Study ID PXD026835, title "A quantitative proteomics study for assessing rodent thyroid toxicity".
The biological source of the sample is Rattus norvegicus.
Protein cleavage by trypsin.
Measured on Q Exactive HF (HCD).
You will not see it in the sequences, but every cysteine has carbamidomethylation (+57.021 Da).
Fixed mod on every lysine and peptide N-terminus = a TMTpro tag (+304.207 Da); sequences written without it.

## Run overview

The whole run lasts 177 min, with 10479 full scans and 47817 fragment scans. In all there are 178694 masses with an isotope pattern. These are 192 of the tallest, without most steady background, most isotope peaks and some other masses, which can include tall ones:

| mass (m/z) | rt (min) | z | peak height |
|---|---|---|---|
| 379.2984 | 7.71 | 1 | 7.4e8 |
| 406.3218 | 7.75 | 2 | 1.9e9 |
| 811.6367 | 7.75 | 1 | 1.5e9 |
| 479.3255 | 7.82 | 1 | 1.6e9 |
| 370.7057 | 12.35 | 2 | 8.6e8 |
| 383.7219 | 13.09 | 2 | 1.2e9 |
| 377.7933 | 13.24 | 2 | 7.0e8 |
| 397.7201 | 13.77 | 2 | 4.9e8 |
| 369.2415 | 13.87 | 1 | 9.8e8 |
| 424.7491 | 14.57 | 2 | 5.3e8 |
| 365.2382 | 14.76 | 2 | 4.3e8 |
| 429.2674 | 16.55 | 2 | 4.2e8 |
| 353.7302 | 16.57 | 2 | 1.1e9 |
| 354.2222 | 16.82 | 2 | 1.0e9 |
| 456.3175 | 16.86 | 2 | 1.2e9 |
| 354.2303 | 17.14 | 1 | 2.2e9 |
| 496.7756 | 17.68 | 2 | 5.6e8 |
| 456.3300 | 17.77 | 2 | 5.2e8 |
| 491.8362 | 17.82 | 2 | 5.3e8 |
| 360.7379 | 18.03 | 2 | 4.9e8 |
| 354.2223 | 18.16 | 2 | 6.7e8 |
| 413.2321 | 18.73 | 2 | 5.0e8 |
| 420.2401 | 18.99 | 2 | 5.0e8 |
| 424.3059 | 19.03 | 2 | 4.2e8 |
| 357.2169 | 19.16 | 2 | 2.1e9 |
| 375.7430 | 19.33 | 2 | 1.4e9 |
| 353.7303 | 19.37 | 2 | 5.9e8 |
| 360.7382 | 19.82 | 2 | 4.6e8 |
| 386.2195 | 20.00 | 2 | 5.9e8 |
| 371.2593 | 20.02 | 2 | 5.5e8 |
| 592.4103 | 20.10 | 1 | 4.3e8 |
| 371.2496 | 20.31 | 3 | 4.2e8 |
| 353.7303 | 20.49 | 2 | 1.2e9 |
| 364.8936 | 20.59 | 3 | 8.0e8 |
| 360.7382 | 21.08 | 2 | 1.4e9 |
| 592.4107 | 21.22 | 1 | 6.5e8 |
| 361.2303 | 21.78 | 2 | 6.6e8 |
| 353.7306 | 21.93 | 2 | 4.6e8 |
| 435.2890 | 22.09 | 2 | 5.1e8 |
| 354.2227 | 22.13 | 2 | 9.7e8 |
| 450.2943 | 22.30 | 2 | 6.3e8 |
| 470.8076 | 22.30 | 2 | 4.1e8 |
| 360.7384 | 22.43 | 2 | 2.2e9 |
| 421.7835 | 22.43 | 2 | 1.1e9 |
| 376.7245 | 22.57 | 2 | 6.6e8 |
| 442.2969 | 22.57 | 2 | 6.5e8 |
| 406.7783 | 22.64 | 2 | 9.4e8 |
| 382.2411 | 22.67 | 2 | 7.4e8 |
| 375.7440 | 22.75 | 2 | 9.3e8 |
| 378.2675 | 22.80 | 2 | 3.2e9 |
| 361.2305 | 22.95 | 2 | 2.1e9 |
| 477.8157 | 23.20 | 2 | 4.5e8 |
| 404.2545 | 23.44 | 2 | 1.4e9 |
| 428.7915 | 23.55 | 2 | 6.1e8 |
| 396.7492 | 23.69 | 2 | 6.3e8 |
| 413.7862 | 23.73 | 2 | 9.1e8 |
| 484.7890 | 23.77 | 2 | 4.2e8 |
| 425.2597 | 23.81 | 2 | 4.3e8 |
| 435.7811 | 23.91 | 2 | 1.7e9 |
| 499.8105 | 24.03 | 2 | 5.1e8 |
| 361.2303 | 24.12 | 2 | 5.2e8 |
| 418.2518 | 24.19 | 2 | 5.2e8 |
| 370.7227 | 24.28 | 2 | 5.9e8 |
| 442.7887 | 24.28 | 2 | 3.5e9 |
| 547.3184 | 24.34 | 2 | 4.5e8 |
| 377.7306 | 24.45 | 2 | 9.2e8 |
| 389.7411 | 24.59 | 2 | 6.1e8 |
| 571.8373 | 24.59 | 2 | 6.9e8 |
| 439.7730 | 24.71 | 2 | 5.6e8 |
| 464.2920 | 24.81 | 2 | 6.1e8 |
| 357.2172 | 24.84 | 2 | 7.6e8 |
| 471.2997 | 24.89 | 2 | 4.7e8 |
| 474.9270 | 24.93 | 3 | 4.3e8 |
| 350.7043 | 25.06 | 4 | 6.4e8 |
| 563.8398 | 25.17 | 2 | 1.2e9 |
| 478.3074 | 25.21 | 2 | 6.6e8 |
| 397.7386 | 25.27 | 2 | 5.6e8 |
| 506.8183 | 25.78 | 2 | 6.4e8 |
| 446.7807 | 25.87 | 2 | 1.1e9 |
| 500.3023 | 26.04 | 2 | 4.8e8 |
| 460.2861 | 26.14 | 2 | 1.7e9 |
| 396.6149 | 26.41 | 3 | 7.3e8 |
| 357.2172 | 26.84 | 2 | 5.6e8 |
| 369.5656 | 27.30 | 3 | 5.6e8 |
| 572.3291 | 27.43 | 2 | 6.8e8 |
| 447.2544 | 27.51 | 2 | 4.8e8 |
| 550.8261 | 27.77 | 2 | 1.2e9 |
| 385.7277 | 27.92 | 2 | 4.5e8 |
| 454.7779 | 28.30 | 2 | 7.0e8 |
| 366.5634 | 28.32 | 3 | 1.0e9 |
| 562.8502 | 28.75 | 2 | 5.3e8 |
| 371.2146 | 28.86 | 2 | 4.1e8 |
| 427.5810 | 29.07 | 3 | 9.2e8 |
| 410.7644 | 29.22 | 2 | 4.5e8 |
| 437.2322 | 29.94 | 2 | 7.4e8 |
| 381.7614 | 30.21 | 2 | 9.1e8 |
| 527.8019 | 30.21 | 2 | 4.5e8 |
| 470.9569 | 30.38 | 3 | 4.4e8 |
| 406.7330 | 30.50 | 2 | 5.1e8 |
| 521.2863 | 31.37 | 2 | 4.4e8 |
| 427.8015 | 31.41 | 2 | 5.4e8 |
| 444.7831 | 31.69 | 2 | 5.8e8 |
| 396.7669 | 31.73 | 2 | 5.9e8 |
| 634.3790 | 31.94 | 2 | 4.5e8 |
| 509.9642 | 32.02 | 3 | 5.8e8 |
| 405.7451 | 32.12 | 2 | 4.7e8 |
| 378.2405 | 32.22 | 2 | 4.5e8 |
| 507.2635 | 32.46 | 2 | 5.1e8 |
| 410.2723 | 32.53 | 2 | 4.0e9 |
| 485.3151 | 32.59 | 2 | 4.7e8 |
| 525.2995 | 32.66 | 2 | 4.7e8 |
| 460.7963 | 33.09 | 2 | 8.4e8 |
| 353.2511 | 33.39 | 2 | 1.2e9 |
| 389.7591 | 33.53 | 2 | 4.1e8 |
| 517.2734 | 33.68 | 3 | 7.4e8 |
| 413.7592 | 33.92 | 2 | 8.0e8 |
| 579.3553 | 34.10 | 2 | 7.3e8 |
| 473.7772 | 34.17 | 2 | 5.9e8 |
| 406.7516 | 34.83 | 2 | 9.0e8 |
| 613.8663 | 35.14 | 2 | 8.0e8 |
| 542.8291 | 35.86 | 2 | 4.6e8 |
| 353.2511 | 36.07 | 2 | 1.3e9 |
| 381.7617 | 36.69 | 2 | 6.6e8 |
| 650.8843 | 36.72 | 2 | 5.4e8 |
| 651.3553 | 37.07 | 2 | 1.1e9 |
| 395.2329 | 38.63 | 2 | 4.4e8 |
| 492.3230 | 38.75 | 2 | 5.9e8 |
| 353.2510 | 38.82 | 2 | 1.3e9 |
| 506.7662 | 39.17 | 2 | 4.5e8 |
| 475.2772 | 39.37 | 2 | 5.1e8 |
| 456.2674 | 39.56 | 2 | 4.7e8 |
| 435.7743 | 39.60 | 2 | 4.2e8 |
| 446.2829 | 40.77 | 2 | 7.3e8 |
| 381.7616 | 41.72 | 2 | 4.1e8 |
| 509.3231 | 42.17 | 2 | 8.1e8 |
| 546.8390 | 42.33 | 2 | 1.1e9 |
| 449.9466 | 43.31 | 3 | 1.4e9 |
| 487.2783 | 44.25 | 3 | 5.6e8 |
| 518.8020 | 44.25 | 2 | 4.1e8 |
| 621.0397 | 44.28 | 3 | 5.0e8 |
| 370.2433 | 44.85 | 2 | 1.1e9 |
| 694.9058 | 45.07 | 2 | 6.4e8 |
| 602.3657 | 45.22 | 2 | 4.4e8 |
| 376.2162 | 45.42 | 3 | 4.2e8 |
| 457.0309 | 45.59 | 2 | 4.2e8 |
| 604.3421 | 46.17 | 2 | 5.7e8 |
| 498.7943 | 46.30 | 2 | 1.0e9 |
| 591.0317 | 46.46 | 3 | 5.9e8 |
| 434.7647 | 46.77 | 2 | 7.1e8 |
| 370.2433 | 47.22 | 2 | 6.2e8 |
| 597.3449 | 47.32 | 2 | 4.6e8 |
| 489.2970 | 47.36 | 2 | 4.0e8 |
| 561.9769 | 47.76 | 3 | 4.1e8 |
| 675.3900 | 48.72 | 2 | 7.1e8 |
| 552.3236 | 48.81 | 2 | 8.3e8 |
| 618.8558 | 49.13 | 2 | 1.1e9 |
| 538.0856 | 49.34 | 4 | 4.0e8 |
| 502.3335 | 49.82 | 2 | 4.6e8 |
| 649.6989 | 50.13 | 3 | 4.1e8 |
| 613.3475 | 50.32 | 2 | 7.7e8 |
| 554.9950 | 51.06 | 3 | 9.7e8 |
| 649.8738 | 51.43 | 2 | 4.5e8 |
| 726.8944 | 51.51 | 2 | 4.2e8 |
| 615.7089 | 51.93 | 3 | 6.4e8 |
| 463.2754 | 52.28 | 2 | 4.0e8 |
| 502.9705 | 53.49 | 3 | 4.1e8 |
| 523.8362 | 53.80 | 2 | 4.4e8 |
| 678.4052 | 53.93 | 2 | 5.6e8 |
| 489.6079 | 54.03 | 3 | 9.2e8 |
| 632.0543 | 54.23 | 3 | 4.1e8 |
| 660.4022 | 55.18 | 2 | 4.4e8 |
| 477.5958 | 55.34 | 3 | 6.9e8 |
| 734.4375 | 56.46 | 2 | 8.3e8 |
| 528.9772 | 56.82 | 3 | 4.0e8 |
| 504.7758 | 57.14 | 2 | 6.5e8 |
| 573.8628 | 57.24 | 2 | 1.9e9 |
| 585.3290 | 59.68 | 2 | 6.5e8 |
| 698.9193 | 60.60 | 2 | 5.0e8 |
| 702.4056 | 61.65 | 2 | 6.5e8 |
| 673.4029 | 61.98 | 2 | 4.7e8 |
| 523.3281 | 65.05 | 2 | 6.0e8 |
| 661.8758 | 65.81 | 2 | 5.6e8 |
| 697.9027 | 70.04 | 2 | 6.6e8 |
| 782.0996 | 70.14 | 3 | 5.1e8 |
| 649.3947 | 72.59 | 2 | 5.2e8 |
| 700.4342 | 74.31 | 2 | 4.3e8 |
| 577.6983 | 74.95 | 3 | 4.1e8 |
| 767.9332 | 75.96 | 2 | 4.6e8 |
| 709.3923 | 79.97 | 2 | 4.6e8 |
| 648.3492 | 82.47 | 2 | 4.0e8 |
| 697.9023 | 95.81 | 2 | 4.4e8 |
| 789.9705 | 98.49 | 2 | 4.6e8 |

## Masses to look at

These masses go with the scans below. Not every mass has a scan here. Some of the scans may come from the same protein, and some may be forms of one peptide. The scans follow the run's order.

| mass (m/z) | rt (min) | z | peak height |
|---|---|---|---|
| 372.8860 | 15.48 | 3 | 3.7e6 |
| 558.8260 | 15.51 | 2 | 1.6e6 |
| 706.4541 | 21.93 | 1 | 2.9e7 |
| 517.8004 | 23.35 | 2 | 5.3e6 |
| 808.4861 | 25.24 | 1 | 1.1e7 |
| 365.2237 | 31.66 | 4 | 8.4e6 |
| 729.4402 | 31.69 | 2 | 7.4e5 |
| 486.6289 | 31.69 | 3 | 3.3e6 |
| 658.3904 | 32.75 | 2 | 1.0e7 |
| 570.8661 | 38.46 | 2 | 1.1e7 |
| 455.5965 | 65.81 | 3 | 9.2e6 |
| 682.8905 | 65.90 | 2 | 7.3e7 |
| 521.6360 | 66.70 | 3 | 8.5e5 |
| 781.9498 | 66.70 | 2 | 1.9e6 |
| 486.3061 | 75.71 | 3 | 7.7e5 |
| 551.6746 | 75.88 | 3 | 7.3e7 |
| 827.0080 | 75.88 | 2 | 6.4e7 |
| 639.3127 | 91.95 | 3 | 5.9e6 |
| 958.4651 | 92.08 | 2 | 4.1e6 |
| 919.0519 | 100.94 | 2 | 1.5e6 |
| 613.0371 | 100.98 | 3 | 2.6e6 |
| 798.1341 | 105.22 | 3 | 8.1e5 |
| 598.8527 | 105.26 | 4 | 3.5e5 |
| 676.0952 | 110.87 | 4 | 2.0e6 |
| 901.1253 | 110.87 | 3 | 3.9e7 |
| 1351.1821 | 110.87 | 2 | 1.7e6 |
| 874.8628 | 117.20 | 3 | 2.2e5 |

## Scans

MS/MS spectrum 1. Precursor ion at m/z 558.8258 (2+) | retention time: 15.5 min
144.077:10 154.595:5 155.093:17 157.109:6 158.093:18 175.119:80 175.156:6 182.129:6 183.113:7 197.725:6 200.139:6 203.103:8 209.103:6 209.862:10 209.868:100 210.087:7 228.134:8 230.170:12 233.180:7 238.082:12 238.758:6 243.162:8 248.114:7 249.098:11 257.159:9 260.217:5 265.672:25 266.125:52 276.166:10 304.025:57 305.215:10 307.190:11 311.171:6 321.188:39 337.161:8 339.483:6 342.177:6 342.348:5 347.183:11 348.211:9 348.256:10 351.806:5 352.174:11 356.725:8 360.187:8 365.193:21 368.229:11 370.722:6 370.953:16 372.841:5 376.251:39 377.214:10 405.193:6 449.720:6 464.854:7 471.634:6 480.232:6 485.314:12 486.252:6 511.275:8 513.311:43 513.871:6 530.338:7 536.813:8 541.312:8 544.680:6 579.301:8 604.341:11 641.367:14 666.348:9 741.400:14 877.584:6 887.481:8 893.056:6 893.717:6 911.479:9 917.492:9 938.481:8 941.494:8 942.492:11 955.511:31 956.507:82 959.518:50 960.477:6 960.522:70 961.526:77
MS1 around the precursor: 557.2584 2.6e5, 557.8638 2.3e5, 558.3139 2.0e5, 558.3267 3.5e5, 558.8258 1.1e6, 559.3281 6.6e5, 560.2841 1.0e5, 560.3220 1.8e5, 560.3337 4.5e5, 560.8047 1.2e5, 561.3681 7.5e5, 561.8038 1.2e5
Proposed sequence: AHQVTTR
Probability: 98%
Source protein: Dynamin-like GTPase OPA1, mitochondrial (Opa1, Q2TA68)
Annotated peaks: y1 (175.119) | y2 (276.166) | y3 (377.214) | y5 (604.341) | y6 (741.400) | b1 (376.251) | b2 (513.311) | b3 (641.367) | b4²⁺ (370.722) | y1-H2O (157.109) | y1-NH3 (158.093) | y3-NH3 (360.187) | a1 (348.256) | a2 (485.314) | internal HQV (365.193) | tag ion (305.215)

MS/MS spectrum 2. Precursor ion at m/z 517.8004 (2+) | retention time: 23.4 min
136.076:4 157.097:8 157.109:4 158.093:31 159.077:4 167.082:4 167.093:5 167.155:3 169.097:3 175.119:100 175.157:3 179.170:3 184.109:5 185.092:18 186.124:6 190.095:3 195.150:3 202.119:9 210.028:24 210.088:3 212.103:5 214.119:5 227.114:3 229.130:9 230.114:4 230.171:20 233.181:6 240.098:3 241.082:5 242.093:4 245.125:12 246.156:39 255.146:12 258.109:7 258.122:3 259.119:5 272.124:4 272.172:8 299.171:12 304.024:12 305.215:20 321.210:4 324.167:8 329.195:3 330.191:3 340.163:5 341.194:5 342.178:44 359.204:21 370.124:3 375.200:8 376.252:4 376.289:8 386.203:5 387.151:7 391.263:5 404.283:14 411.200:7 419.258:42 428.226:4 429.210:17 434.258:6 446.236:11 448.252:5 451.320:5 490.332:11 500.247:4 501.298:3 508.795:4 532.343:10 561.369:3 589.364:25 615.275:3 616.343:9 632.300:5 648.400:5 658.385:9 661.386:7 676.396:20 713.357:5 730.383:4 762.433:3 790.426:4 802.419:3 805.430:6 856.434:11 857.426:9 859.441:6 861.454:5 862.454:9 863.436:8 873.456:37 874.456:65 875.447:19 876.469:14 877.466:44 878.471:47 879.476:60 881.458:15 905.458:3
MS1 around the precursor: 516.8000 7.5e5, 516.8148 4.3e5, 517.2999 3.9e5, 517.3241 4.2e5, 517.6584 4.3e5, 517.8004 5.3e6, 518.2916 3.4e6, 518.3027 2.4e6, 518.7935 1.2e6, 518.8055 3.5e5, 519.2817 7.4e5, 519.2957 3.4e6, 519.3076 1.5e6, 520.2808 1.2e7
Proposed sequence: NVASPSR
Probability: 80%
Source protein: Dynamin-like GTPase OPA1, mitochondrial (Opa1, Q2TA68), if the peptide is right
Annotated peaks: y1 (175.119) | y3 (359.204) | y4 (446.236) | y6 (616.343) | b1 (419.258) | b3 (589.364) | b4 (676.396) | y1-H2O (157.109) | y1-NH3 (158.093) | y2-NH3 (245.125) | y3-H2O (341.194) | y3-NH3 (342.178) | y4-H2O (428.226) | y4-NH3 (429.210) | y5-NH3 (500.247) | b2-NH3 (501.298) | b4-H2O (658.385) | a1 (391.263) | a2 (490.332) | a3 (561.369) | a4 (648.400) | p-H2O²⁺ (508.795) | internal SPS (272.124) | tag ion (305.215)

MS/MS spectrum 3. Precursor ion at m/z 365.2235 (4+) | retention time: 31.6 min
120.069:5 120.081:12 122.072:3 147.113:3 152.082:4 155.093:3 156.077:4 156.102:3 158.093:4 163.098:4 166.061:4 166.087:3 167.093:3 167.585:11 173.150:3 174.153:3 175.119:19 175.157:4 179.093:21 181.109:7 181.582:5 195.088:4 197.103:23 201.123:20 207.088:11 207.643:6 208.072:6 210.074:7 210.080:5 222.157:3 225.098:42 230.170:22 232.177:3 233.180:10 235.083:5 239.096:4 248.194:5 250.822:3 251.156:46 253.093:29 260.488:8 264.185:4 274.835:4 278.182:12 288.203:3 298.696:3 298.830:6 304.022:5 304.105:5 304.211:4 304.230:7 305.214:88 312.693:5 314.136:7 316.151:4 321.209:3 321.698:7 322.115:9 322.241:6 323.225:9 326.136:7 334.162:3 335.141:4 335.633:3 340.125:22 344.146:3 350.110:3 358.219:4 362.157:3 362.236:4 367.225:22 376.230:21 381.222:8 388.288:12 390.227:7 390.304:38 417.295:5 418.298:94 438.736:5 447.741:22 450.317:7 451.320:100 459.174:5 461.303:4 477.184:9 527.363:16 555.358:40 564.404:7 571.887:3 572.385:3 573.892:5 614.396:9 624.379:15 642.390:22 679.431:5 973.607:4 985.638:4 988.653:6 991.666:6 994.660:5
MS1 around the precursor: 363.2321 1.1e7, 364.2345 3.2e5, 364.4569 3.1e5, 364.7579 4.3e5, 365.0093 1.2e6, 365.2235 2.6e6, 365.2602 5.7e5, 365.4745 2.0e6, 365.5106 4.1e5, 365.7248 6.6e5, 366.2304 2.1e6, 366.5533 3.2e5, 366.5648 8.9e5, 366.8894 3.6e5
Proposed sequence: LHSHDIK
Probability: 99%
Source protein: Stromal cell-derived factor 2-like 1 (Sdf2l1, D4A9Y0)
Annotated peaks: y1 (451.320) | y2 (564.404) | y3 (679.431) | b1 (418.298) | b2 (555.358) | b2²⁺ (278.182) | b3 (642.390) | b3²⁺ (321.698) | b4²⁺ (390.227) | b4³⁺ (260.488) | b5²⁺ (447.741) | b5³⁺ (298.830) | b3-H2O (624.379) | b3-H2O²⁺ (312.693) | b4-H2O²⁺ (381.222) | b5-H2O²⁺ (438.736) | a1 (390.304) | a2 (527.363) | a3 (614.396) | internal SHD-H2O (322.115) | internal SHD (340.125) | internal HSH-H2O (344.146) | internal HSH (362.157) | internal HSHD (477.184) | tag ion (305.214)

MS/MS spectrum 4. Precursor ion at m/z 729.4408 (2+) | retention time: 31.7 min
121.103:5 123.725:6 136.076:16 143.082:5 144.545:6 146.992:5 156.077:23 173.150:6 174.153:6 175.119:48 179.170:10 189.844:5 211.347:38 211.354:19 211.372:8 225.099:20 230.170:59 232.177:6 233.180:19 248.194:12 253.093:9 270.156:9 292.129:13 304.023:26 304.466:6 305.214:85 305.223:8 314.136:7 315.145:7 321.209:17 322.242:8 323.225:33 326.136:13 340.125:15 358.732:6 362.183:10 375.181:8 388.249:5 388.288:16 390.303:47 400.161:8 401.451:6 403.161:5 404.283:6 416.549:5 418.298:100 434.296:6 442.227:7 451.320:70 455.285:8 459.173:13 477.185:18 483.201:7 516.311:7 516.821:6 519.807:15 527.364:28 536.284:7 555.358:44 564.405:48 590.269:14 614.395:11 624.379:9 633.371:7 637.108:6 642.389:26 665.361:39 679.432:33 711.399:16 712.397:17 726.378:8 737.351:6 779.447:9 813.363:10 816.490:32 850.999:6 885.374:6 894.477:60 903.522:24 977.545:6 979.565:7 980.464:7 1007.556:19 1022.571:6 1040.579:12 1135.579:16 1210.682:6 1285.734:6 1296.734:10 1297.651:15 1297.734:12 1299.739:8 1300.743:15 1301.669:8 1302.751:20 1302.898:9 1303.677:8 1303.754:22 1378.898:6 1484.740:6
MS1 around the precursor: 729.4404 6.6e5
Same neutral mass as scan 3, in a different charge state and at about the same time. Recurring here: scan 3's b1, b2, b3, y1, y2 and y3.
Proposed sequence: LHSHDIK
Probability: 99%
Source protein: Stromal cell-derived factor 2-like 1 (Sdf2l1, D4A9Y0)
Annotated peaks: y1 (451.320) | y2 (564.405) | y3 (679.432) | y4 (816.490) | y5 (903.522) | y6 (1040.579) | b1 (418.298) | b2 (555.358) | b3 (642.389) | b4 (779.447) | b5 (894.477) | b6 (1007.556) | y1-NH3 (434.296) | y6-H2O (1022.571) | b3-H2O (624.379) | a1 (390.303) | a2 (527.364) | a3 (614.395) | a6 (979.565) | internal SHD (340.125) | internal HSHD (477.185) | tag ion (305.214)

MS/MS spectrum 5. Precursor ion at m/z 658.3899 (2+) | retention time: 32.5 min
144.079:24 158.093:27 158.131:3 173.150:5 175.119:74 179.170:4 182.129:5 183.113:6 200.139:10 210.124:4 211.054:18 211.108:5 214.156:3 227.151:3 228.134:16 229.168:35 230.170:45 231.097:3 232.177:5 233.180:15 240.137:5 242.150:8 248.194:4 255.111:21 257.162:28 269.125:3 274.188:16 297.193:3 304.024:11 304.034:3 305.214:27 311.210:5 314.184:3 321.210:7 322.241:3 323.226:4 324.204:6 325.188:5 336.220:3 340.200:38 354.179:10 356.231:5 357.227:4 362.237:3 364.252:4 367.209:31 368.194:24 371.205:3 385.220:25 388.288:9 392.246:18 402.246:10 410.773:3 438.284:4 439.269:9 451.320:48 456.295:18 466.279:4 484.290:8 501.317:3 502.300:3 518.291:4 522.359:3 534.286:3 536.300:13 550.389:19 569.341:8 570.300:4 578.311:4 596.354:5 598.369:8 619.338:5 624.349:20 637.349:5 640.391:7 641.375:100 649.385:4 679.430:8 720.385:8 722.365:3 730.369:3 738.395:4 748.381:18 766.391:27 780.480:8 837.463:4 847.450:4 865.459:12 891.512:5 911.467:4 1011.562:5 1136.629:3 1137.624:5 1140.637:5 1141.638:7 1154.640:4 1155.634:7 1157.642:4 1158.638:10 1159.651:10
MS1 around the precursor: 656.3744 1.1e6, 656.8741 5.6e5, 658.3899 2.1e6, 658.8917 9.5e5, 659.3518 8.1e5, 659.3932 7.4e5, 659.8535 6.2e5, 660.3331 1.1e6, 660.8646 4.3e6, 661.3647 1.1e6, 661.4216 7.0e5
Proposed sequence: none found

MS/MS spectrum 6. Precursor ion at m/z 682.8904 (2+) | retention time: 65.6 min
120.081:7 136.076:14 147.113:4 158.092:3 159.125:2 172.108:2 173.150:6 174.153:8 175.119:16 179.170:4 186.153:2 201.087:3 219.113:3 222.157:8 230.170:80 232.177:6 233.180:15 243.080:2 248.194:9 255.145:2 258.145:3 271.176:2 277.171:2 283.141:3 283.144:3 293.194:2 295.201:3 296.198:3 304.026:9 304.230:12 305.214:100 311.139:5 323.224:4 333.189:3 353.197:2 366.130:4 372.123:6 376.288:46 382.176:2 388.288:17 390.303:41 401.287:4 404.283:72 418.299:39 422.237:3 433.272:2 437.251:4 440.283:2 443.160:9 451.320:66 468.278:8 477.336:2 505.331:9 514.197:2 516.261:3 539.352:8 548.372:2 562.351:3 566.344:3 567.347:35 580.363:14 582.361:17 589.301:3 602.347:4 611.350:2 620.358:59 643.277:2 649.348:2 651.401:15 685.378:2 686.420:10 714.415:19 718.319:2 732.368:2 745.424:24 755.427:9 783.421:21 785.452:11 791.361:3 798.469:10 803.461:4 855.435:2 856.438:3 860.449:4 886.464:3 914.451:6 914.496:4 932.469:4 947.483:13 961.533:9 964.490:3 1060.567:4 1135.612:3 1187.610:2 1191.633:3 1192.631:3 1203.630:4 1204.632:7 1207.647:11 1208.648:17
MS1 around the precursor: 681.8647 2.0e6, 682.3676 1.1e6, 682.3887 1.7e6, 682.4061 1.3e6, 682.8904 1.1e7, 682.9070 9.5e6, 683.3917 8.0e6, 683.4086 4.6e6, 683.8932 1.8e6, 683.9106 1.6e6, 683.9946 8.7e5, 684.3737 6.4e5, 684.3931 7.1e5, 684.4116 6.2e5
Proposed sequence: QESVSELLR
Probability: 90%
Source protein: Ectonucleotide pyrophosphatase/phosphodiesterase family member 1 (Enpp1, Q924C3)
Annotated peaks: y1 (175.119) | y3 (401.287) | y7 (803.461) | b1 (433.272) | b3 (649.348) | b6 (964.490) | y1-NH3 (158.092) | y2-NH3 (271.176) | y7-H2O (785.452) | y8-H2O (914.496) | tag ion (305.214)

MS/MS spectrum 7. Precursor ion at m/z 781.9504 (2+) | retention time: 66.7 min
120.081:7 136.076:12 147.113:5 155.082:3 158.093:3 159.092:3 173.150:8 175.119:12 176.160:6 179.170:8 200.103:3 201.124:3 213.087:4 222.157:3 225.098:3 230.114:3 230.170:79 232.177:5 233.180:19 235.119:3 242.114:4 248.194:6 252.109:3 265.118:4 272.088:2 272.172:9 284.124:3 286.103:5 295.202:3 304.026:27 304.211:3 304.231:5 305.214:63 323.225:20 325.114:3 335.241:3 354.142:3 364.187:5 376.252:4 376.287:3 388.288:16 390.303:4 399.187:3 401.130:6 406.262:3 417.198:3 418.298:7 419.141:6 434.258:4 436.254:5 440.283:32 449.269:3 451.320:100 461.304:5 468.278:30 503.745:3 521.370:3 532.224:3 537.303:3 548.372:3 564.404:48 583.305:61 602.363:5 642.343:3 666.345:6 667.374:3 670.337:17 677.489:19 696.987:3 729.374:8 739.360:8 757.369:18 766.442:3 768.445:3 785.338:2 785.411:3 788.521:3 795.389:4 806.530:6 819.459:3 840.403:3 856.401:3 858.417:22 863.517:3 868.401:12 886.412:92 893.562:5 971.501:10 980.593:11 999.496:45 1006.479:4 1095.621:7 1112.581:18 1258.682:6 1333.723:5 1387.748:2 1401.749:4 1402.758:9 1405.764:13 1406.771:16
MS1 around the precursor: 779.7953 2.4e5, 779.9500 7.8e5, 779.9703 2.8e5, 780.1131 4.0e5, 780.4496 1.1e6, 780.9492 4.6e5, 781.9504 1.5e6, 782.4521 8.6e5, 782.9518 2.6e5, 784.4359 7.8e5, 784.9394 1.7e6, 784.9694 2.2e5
Proposed sequence: YDSSEILK
Probability: 99%
Source protein: Ectonucleotide pyrophosphatase/phosphodiesterase family member 1 (Enpp1, Q924C3)
Annotated peaks: y1 (451.320) | y2 (564.404) | y3 (677.489) | y4 (806.530) | y5 (893.562) | y6 (980.593) | y7 (1095.621) | b1 (468.278) | b2 (583.305) | b3 (670.337) | b4 (757.369) | b5 (886.412) | b6 (999.496) | b7 (1112.581) | y4-H2O (788.521) | b4-H2O (739.360) | b5-H2O (868.401) | a1 (440.283) | a3 (642.343) | a4 (729.374) | a5 (858.417) | a6 (971.501) | internal SSEI (417.198) | internal DSSE (419.141) | Y immonium (136.076) | tag ion (305.214)

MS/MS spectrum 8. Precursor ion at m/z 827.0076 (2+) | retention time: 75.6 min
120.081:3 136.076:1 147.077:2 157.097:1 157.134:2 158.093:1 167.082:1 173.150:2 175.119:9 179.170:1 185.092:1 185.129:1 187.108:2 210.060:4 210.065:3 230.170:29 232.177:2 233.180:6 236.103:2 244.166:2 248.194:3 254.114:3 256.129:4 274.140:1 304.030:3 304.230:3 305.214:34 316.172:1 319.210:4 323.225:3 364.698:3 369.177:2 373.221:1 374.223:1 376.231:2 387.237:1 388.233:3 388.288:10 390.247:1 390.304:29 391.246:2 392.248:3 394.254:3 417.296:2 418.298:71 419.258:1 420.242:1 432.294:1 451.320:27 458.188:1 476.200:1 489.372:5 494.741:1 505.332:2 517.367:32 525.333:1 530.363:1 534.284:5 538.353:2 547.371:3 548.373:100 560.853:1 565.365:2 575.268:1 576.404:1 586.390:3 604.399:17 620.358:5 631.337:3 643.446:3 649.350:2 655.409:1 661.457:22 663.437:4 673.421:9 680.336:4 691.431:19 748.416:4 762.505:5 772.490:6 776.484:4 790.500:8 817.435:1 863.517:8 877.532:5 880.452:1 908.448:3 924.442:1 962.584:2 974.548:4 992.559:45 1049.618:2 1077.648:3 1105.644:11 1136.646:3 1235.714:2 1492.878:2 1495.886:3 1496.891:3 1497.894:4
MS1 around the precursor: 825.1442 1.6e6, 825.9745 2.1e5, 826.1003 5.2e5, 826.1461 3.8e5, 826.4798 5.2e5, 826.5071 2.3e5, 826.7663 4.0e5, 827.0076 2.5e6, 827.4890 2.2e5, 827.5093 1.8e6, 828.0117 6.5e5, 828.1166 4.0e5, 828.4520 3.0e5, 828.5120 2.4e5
Proposed sequence: LVSSVSDLPK
Probability: 99%
Source protein: Hydroxymethylglutaryl-CoA synthase, mitochondrial (Hmgcs2, P22791)
Annotated peaks: y1 (451.320) | y2 (548.373) | y3 (661.457) | y4 (776.484) | y5 (863.517) | y6 (962.584) | y7 (1049.618) | y8 (1136.646) | y9 (1235.714) | b1 (418.298) | b2 (517.367) | b3 (604.399) | b4 (691.431) | b5 (790.500) | b6 (877.532) | b7 (992.559) | b8 (1105.644) | y2-H2O (530.363) | y3-H2O (643.446) | b3-H2O (586.390) | b4-H2O (673.421) | b5-H2O (772.490) | b7-H2O (974.548) | a1 (390.304) | a2 (489.372) | a3 (576.404) | a4 (663.437) | a5 (762.505) | a8 (1077.648) | internal VS (187.108) | internal VSS-H2O (256.129) | internal VSS (274.140) | tag ion (305.214)

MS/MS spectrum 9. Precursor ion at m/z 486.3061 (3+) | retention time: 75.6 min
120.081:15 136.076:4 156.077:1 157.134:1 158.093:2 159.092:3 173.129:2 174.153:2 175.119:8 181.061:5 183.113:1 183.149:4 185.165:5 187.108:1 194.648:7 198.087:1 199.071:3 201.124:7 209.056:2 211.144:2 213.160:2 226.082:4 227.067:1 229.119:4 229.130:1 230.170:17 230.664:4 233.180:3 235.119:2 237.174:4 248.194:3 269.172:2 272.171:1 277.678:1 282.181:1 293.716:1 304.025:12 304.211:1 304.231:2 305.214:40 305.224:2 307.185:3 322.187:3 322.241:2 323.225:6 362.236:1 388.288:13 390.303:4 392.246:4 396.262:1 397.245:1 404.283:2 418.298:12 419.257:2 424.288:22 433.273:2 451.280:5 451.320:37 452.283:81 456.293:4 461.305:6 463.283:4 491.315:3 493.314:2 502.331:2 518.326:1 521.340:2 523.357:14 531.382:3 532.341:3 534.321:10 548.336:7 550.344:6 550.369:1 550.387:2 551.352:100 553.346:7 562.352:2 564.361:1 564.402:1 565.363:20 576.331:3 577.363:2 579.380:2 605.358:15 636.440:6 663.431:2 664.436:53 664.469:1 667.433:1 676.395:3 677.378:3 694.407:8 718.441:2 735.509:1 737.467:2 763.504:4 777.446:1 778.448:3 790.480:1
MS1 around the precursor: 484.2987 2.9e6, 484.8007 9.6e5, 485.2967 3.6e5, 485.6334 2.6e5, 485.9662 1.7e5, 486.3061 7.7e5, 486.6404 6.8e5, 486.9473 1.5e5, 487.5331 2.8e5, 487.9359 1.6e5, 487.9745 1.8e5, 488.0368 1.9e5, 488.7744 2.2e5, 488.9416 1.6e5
Proposed sequence: SAAAIALPPIAR with an M+2 precursor
Probability: 65%
Source protein: Lipopolysaccharide-responsive and beige-like anchor protein (Lrba, A0A0G2JYR4), if the peptide is right
Annotated peaks: y1 (175.119) | y4 (456.293) | y5 (553.346) | y7 (737.467) | b1 (392.246) | b2 (463.283) | b3 (534.321) | b4 (605.358) | b5 (718.441) | y1-NH3 (158.093) | y2-NH3 (229.130) | a4 (577.363) | tag ion (305.214)

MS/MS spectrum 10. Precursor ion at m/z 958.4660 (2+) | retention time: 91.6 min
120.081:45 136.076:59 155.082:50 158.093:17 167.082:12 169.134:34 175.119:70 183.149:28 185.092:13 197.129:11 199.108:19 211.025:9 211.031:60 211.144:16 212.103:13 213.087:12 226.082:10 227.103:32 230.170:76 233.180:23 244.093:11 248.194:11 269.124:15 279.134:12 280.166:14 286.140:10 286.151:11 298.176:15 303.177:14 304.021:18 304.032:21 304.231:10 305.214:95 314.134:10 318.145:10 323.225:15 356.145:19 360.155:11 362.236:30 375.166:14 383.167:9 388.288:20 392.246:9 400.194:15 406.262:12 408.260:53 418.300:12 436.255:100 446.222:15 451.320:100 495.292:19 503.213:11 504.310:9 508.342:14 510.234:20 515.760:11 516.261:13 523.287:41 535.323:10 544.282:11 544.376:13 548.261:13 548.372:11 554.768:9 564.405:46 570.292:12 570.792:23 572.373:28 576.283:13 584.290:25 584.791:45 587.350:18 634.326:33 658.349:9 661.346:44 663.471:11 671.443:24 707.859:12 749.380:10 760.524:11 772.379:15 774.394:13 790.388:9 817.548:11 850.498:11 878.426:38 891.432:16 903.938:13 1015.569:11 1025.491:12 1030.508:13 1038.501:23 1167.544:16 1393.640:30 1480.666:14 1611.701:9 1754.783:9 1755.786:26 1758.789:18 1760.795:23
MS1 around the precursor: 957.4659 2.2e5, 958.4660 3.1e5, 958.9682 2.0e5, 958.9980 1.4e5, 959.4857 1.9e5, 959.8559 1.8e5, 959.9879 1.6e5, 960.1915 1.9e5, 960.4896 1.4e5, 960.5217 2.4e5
Proposed sequence: MSPEEFTEIMNQR
Probability: 99%
Source protein: Hydroxymethylglutaryl-CoA synthase, mitochondrial (Hmgcs2, P22791)
Annotated peaks: y1 (175.119) | y2 (303.177) | y4 (548.261) | y5 (661.346) | y6 (790.388) | y7 (891.432) | y7²⁺ (446.222) | y8 (1038.501) | y9 (1167.544) | y11 (1393.640) | y12 (1480.666) | b1 (436.255) | b2 (523.287) | b4 (749.380) | b5 (878.426) | b6 (1025.491) | y1-NH3 (158.093) | y2-NH3 (286.151) | y3-NH3 (400.194) | y6-H2O (772.379) | a1 (408.260) | a2 (495.292) | internal SPE (314.134) | internal PEE (356.145) | internal PEEF (503.213) | F immonium (120.081) | tag ion (305.214)

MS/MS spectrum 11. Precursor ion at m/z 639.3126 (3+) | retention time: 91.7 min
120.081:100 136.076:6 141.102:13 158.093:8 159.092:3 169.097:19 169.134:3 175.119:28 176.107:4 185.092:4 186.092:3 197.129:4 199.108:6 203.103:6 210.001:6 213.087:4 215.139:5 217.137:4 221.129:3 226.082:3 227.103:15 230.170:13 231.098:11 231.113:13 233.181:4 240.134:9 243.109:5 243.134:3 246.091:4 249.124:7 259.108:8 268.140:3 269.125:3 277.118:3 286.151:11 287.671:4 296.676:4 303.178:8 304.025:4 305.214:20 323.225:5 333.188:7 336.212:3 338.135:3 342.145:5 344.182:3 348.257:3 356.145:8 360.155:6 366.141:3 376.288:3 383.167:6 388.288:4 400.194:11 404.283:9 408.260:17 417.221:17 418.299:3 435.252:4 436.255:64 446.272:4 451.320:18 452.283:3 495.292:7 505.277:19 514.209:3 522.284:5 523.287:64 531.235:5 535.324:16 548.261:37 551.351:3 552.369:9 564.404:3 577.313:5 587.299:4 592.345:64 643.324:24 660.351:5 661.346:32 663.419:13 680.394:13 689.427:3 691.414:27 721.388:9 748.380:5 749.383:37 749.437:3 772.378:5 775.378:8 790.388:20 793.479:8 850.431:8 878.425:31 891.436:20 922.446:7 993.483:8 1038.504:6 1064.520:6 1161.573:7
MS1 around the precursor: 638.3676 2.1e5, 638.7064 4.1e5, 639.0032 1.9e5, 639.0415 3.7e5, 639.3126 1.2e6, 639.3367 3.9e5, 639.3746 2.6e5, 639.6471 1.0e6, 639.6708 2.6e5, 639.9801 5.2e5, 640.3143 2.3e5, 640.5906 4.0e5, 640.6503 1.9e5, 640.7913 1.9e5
The same neutral mass as scan 10, in a different charge state and at about the same time. The peaks in common include that scan's b5, y1, y2, y4, y5, y6, y7 and y8.
Proposed sequence: MSPEEFTEIMNQR
Probability: 99%
Source protein: Hydroxymethylglutaryl-CoA synthase, mitochondrial (Hmgcs2, P22791)
Annotated peaks: y1 (175.119) | y2 (303.178) | y3 (417.221) | y4 (548.261) | y5 (661.346) | y6 (790.388) | y7 (891.436) | y8 (1038.504) | b1 (436.255) | b2 (523.287) | b4 (749.383) | b5 (878.425) | y1-NH3 (158.093) | y2-NH3 (286.151) | y3-NH3 (400.194) | y4-NH3 (531.235) | y6-H2O (772.378) | b2-H2O (505.277) | a1 (408.260) | a2 (495.292) | a3 (592.345) | a4 (721.388) | a5 (850.431) | internal SP (185.092) | internal PE-CO (199.108) | internal TE-CO (203.103) | internal TE-H2O (213.087) | internal EI-CO (215.139) | internal FT-CO (221.129) | internal PE (227.103) | internal TE (231.098) | internal FT-H2O (231.113) | internal NQ (243.109) | internal EI (243.134) | internal MN (246.091) | internal FT (249.124) | internal EF-H2O (259.108) | internal EF (277.118) | internal PEE-H2O (338.135) | internal TEI (344.182) | internal PEE (356.145) | F immonium (120.081) | tag ion (305.214)

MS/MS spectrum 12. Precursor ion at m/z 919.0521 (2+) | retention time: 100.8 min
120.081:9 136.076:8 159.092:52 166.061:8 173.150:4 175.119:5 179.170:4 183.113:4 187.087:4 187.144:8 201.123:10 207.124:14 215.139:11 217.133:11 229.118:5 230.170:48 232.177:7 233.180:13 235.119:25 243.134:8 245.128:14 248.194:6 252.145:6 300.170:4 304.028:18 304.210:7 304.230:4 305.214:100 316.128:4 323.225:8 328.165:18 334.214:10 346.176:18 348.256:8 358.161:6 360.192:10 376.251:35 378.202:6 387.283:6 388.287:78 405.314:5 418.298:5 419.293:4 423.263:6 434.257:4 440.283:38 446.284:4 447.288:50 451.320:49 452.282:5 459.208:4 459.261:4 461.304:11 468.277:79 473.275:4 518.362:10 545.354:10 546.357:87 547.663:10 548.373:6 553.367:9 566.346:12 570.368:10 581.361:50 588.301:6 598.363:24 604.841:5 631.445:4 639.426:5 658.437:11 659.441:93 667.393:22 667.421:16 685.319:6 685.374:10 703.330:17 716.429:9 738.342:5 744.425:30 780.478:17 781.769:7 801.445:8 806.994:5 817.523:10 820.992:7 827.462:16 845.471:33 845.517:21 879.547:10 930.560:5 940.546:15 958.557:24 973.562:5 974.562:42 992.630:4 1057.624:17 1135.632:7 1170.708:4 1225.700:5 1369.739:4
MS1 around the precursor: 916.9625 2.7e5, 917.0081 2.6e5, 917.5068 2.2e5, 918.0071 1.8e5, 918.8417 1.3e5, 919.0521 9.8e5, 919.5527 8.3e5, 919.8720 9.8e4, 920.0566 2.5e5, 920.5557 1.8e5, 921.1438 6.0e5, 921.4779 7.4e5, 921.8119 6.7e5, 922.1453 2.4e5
Proposed sequence: YLYTLVITDK
Probability: 99%
Source protein: Large ribosomal subunit protein eL38 (Rpl38, P63174)
Annotated peaks: y1 (451.320) | y2 (566.346) | y3 (667.393) | y4 (780.478) | y5 (879.547) | y6 (992.630) | b1 (468.277) | b2 (581.361) | b3 (744.425) | b4 (845.471) | b5 (958.557) | b6 (1057.624) | b7 (1170.708) | b4-H2O (827.462) | b5-H2O (940.546) | a2 (553.367) | a3 (716.429) | a5 (930.560) | internal LYT-H2O (360.192) | internal LYT (378.202) | Y immonium (136.076) | tag ion (305.214)

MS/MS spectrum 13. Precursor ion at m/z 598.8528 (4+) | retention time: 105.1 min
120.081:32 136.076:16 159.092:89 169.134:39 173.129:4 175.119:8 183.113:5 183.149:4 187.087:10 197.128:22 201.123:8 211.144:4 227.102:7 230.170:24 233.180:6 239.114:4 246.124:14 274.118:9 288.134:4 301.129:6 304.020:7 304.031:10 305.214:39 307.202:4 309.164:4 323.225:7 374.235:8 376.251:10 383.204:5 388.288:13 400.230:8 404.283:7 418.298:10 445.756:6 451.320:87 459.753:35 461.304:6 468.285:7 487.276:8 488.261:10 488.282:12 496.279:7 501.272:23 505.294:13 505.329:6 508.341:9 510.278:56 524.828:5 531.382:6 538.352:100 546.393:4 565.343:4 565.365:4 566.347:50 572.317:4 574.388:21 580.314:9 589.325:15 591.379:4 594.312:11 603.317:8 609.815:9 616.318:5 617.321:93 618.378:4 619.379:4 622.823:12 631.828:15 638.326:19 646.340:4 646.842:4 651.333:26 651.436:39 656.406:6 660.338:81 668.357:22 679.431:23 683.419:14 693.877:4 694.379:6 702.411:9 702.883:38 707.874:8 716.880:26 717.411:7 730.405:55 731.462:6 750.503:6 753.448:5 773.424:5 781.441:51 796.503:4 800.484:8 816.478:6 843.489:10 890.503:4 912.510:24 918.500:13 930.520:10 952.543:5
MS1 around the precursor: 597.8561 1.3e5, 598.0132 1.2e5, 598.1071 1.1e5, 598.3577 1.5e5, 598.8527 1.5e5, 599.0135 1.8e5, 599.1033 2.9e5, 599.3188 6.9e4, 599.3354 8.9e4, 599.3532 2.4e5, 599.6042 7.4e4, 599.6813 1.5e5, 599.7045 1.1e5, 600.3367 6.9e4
Proposed sequence: AEYLHTWGGLLPVISK
Probability: 99%
Source protein: Ectonucleotide pyrophosphatase/phosphodiesterase family member 1 (Enpp1, Q924C3)
Annotated peaks: y1 (451.320) | y2 (538.352) | y3 (651.436) | y4 (750.503) | b1 (376.251) | b2 (505.294) | b3 (668.357) | b4 (781.441) | b5 (918.500) | b5²⁺ (459.753) | b6²⁺ (510.278) | b7²⁺ (603.317) | b8²⁺ (631.828) | b9²⁺ (660.338) | b10²⁺ (716.880) | b11²⁺ (773.424) | b6-H2O²⁺ (501.272) | b7-H2O²⁺ (594.312) | b8-H2O²⁺ (622.823) | b9-H2O²⁺ (651.333) | b10-H2O²⁺ (707.874) | a4 (753.448) | a5 (890.503) | internal PV-CO (169.134) | internal IS-CO (173.129) | internal IS-H2O (183.113) | internal LP-CO (183.149) | internal PV (197.128) | internal IS (201.123) | internal LP (211.144) | internal HT (239.114) | internal TW (288.134) | internal WGG (301.129) | Y immonium (136.076) | W immonium (159.092) | tag ion (305.214)

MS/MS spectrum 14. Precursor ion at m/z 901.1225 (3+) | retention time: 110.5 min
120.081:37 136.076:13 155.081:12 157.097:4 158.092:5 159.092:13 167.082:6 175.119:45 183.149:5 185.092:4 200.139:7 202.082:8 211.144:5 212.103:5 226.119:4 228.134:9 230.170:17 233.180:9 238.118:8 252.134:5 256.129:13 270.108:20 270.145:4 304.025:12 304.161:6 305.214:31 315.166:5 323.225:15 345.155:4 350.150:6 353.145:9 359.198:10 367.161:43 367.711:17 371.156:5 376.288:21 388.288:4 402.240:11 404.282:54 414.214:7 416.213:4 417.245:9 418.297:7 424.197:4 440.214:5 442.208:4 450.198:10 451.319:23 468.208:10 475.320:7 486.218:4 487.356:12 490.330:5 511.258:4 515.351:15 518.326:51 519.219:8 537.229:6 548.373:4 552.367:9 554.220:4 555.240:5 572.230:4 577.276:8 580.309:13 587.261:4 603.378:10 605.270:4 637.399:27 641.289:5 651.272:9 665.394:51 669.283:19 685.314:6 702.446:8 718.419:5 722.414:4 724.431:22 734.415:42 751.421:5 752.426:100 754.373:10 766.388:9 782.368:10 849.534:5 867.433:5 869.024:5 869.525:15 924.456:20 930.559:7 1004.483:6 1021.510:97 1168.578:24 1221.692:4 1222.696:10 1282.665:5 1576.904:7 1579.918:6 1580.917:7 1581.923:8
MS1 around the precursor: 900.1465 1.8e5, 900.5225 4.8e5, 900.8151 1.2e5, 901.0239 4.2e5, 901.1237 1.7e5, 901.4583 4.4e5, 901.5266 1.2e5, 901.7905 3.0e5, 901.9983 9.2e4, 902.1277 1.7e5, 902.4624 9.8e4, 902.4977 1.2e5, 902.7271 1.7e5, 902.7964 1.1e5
Proposed sequence: VNFSPPGDTSNLFPGTWYLER
Probability: 99%
Source protein: Hydroxymethylglutaryl-CoA synthase, mitochondrial (Hmgcs2, P22791)
Annotated peaks: y1 (175.119) | y2 (304.161) | y3 (417.245) | y4 (580.309) | y5 (766.388) | y6 (867.433) | y7 (924.456) | y8 (1021.510) | y8²⁺ (511.258) | y9 (1168.578) | b1 (404.282) | b2 (518.326) | b3 (665.394) | b4 (752.426) | y1-NH3 (158.092) | y8-NH3 (1004.483) | b4-H2O (734.415) | a1 (376.288) | a2 (490.330) | a3 (637.399) | a4 (724.431) | internal PG (155.081) | internal SP-CO (157.097) | internal SP-H2O (167.082) | internal SP (185.092) | internal NL-CO (200.139) | internal SN (202.082) | internal NL (228.134) | internal PGT-H2O (238.118) | internal PPG (252.134) | internal PGT (256.129) | internal PGD (270.108) | internal SNL (315.166) | internal GTW (345.155) | internal WY (350.150) | internal PPGD (367.161) | internal PGDT (371.156) | internal TSNL (416.213) | internal PGTW (442.208) | internal PPGDT (468.208) | internal PPGDTS (555.240) | internal PGDTSN (572.230) | internal PGTWY (605.270) | F immonium (120.081) | Y immonium (136.076) | W immonium (159.092) | tag ion (305.214)

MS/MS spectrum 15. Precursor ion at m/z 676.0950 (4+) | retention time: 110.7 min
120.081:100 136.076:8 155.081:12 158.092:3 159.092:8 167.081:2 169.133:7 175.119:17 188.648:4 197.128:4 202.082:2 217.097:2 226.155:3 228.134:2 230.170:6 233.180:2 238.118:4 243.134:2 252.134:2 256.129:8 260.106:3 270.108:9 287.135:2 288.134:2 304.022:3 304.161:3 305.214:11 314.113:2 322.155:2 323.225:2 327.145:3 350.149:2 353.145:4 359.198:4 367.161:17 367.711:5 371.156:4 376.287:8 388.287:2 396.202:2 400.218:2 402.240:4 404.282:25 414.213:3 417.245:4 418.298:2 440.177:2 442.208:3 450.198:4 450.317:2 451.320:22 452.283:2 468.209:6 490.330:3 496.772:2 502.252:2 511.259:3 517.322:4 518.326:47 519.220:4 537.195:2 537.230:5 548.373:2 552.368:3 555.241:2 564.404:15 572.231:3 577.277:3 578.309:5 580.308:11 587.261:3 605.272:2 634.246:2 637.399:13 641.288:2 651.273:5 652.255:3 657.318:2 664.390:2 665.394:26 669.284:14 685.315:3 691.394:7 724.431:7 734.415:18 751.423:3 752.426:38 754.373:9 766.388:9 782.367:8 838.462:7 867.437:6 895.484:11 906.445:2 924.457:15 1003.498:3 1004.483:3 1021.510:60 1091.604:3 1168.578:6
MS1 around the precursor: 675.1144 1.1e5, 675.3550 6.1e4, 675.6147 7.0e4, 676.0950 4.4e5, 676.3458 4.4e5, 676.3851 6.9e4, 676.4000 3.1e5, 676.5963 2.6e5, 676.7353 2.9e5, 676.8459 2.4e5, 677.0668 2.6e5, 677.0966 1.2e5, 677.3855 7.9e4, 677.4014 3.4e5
The same neutral mass as scan 14, at another charge and at about the same time. The peaks in common include that scan's y3, y4, y5, y6, y7, y8, y8²⁺ and y9.
Proposed sequence: VNFSPPGDTSNLFPGTWYLER
Probability: 99%
Source protein: Hydroxymethylglutaryl-CoA synthase, mitochondrial (Hmgcs2, P22791)
Annotated peaks: y1 (175.119) | y2 (304.161) | y3 (417.245) | y4 (580.308) | y5 (766.388) | y6 (867.437) | y7 (924.457) | y8 (1021.510) | y8²⁺ (511.259) | y9 (1168.578) | b1 (404.282) | b2 (518.326) | b3 (665.394) | b4 (752.426) | y1-NH3 (158.092) | y2-NH3 (287.135) | y3-NH3 (400.218) | y7-H2O (906.445) | y8-H2O (1003.498) | y8-NH3 (1004.483) | y8-H2O²⁺ (502.252) | b4-H2O (734.415) | a1 (376.287) | a2 (490.330) | a3 (637.399) | a4 (724.431) | internal PG (155.081) | internal SN (202.082) | internal NL (228.134) | internal PGT-H2O (238.118) | internal LE (243.134) | internal PPG (252.134) | internal PGT (256.129) | internal PGD (270.108) | internal TW (288.134) | internal WY-CO (322.155) | internal WY (350.149) | internal PPGD (367.161) | internal PGDT (371.156) | internal PGTW (442.208) | internal PPGDT (468.209) | internal PPGDTS (555.241) | internal PGDTSN (572.231) | internal PGTWY (605.272) | F immonium (120.081) | Y immonium (136.076) | W immonium (159.092) | tag ion (305.214)

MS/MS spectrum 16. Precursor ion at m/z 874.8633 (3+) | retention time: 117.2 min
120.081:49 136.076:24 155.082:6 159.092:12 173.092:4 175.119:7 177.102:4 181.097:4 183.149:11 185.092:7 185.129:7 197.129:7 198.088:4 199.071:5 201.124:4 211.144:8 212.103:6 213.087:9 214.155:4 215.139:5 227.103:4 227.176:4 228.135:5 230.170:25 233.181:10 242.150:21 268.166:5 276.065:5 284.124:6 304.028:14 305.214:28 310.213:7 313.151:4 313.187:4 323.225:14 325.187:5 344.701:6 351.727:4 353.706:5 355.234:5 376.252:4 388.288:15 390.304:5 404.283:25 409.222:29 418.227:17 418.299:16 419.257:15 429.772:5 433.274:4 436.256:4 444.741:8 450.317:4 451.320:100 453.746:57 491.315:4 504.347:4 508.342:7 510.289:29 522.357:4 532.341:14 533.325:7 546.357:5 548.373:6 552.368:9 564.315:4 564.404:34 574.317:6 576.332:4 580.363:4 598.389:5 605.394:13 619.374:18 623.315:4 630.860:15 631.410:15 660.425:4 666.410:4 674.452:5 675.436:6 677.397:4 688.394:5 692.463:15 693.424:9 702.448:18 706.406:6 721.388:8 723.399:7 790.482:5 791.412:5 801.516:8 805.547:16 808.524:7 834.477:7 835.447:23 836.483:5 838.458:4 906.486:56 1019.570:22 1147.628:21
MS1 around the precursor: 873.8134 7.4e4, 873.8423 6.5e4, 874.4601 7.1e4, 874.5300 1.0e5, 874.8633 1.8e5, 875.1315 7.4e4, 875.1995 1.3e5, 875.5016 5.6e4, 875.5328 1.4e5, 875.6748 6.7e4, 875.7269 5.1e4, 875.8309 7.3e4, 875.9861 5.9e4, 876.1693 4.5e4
Proposed sequence: no confident match

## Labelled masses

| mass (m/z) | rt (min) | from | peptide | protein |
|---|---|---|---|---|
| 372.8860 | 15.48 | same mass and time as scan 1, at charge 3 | AHQVTTR | Opa1 |
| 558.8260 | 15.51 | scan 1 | AHQVTTR | Opa1 |
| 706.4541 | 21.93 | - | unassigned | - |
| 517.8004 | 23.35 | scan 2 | NVASPSR (uncertain) | Opa1, if the peptide is right |
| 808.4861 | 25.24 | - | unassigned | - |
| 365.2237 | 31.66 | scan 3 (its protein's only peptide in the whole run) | LHSHDIK | Sdf2l1 (rests on one peptide) |
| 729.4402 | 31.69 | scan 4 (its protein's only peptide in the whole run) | LHSHDIK | Sdf2l1 (rests on one peptide) |
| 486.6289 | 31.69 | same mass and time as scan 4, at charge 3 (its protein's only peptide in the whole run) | LHSHDIK | Sdf2l1 (rests on one peptide) |
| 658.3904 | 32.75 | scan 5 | unassigned | - |
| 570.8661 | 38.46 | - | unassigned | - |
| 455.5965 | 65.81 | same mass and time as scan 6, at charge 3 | QESVSELLR | Enpp1 |
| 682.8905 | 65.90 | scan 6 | QESVSELLR | Enpp1 |
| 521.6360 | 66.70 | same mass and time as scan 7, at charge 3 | YDSSEILK | Enpp1 |
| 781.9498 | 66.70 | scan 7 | YDSSEILK | Enpp1 |
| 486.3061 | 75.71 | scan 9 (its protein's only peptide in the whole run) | SAAAIALPPIAR with an M+2 precursor (uncertain) | Lrba, if the peptide is right (rests on one peptide) |
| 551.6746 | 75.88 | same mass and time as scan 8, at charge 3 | LVSSVSDLPK | Hmgcs2 |
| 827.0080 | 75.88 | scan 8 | LVSSVSDLPK | Hmgcs2 |
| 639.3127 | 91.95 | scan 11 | MSPEEFTEIMNQR | Hmgcs2 |
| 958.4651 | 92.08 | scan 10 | MSPEEFTEIMNQR | Hmgcs2 |
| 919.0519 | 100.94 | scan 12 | YLYTLVITDK | Rpl38 |
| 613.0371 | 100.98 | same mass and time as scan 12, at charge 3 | YLYTLVITDK | Rpl38 |
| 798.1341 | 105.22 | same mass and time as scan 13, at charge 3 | AEYLHTWGGLLPVISK | Enpp1 |
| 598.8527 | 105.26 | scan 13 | AEYLHTWGGLLPVISK | Enpp1 |
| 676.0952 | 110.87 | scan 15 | VNFSPPGDTSNLFPGTWYLER | Hmgcs2 |
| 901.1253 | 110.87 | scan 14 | VNFSPPGDTSNLFPGTWYLER | Hmgcs2 |
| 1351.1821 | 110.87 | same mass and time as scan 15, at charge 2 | VNFSPPGDTSNLFPGTWYLER | Hmgcs2 |
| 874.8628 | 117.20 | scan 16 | unassigned | - |

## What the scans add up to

- Scans 6, 7 and 13: 3 peptides of Ectonucleotide pyrophosphatase/phosphodiesterase family member 1 (Enpp1, Q924C3). These scans cover residues 204-219, 788-795 and 886-894 of its 906 residues.
- Scans 8, 10, 11, 14 and 15: 3 peptides of Hydroxymethylglutaryl-CoA synthase, mitochondrial (Hmgcs2, P22791). These scans cover residues 438-447, 455-467 and 474-494 of its 508 residues.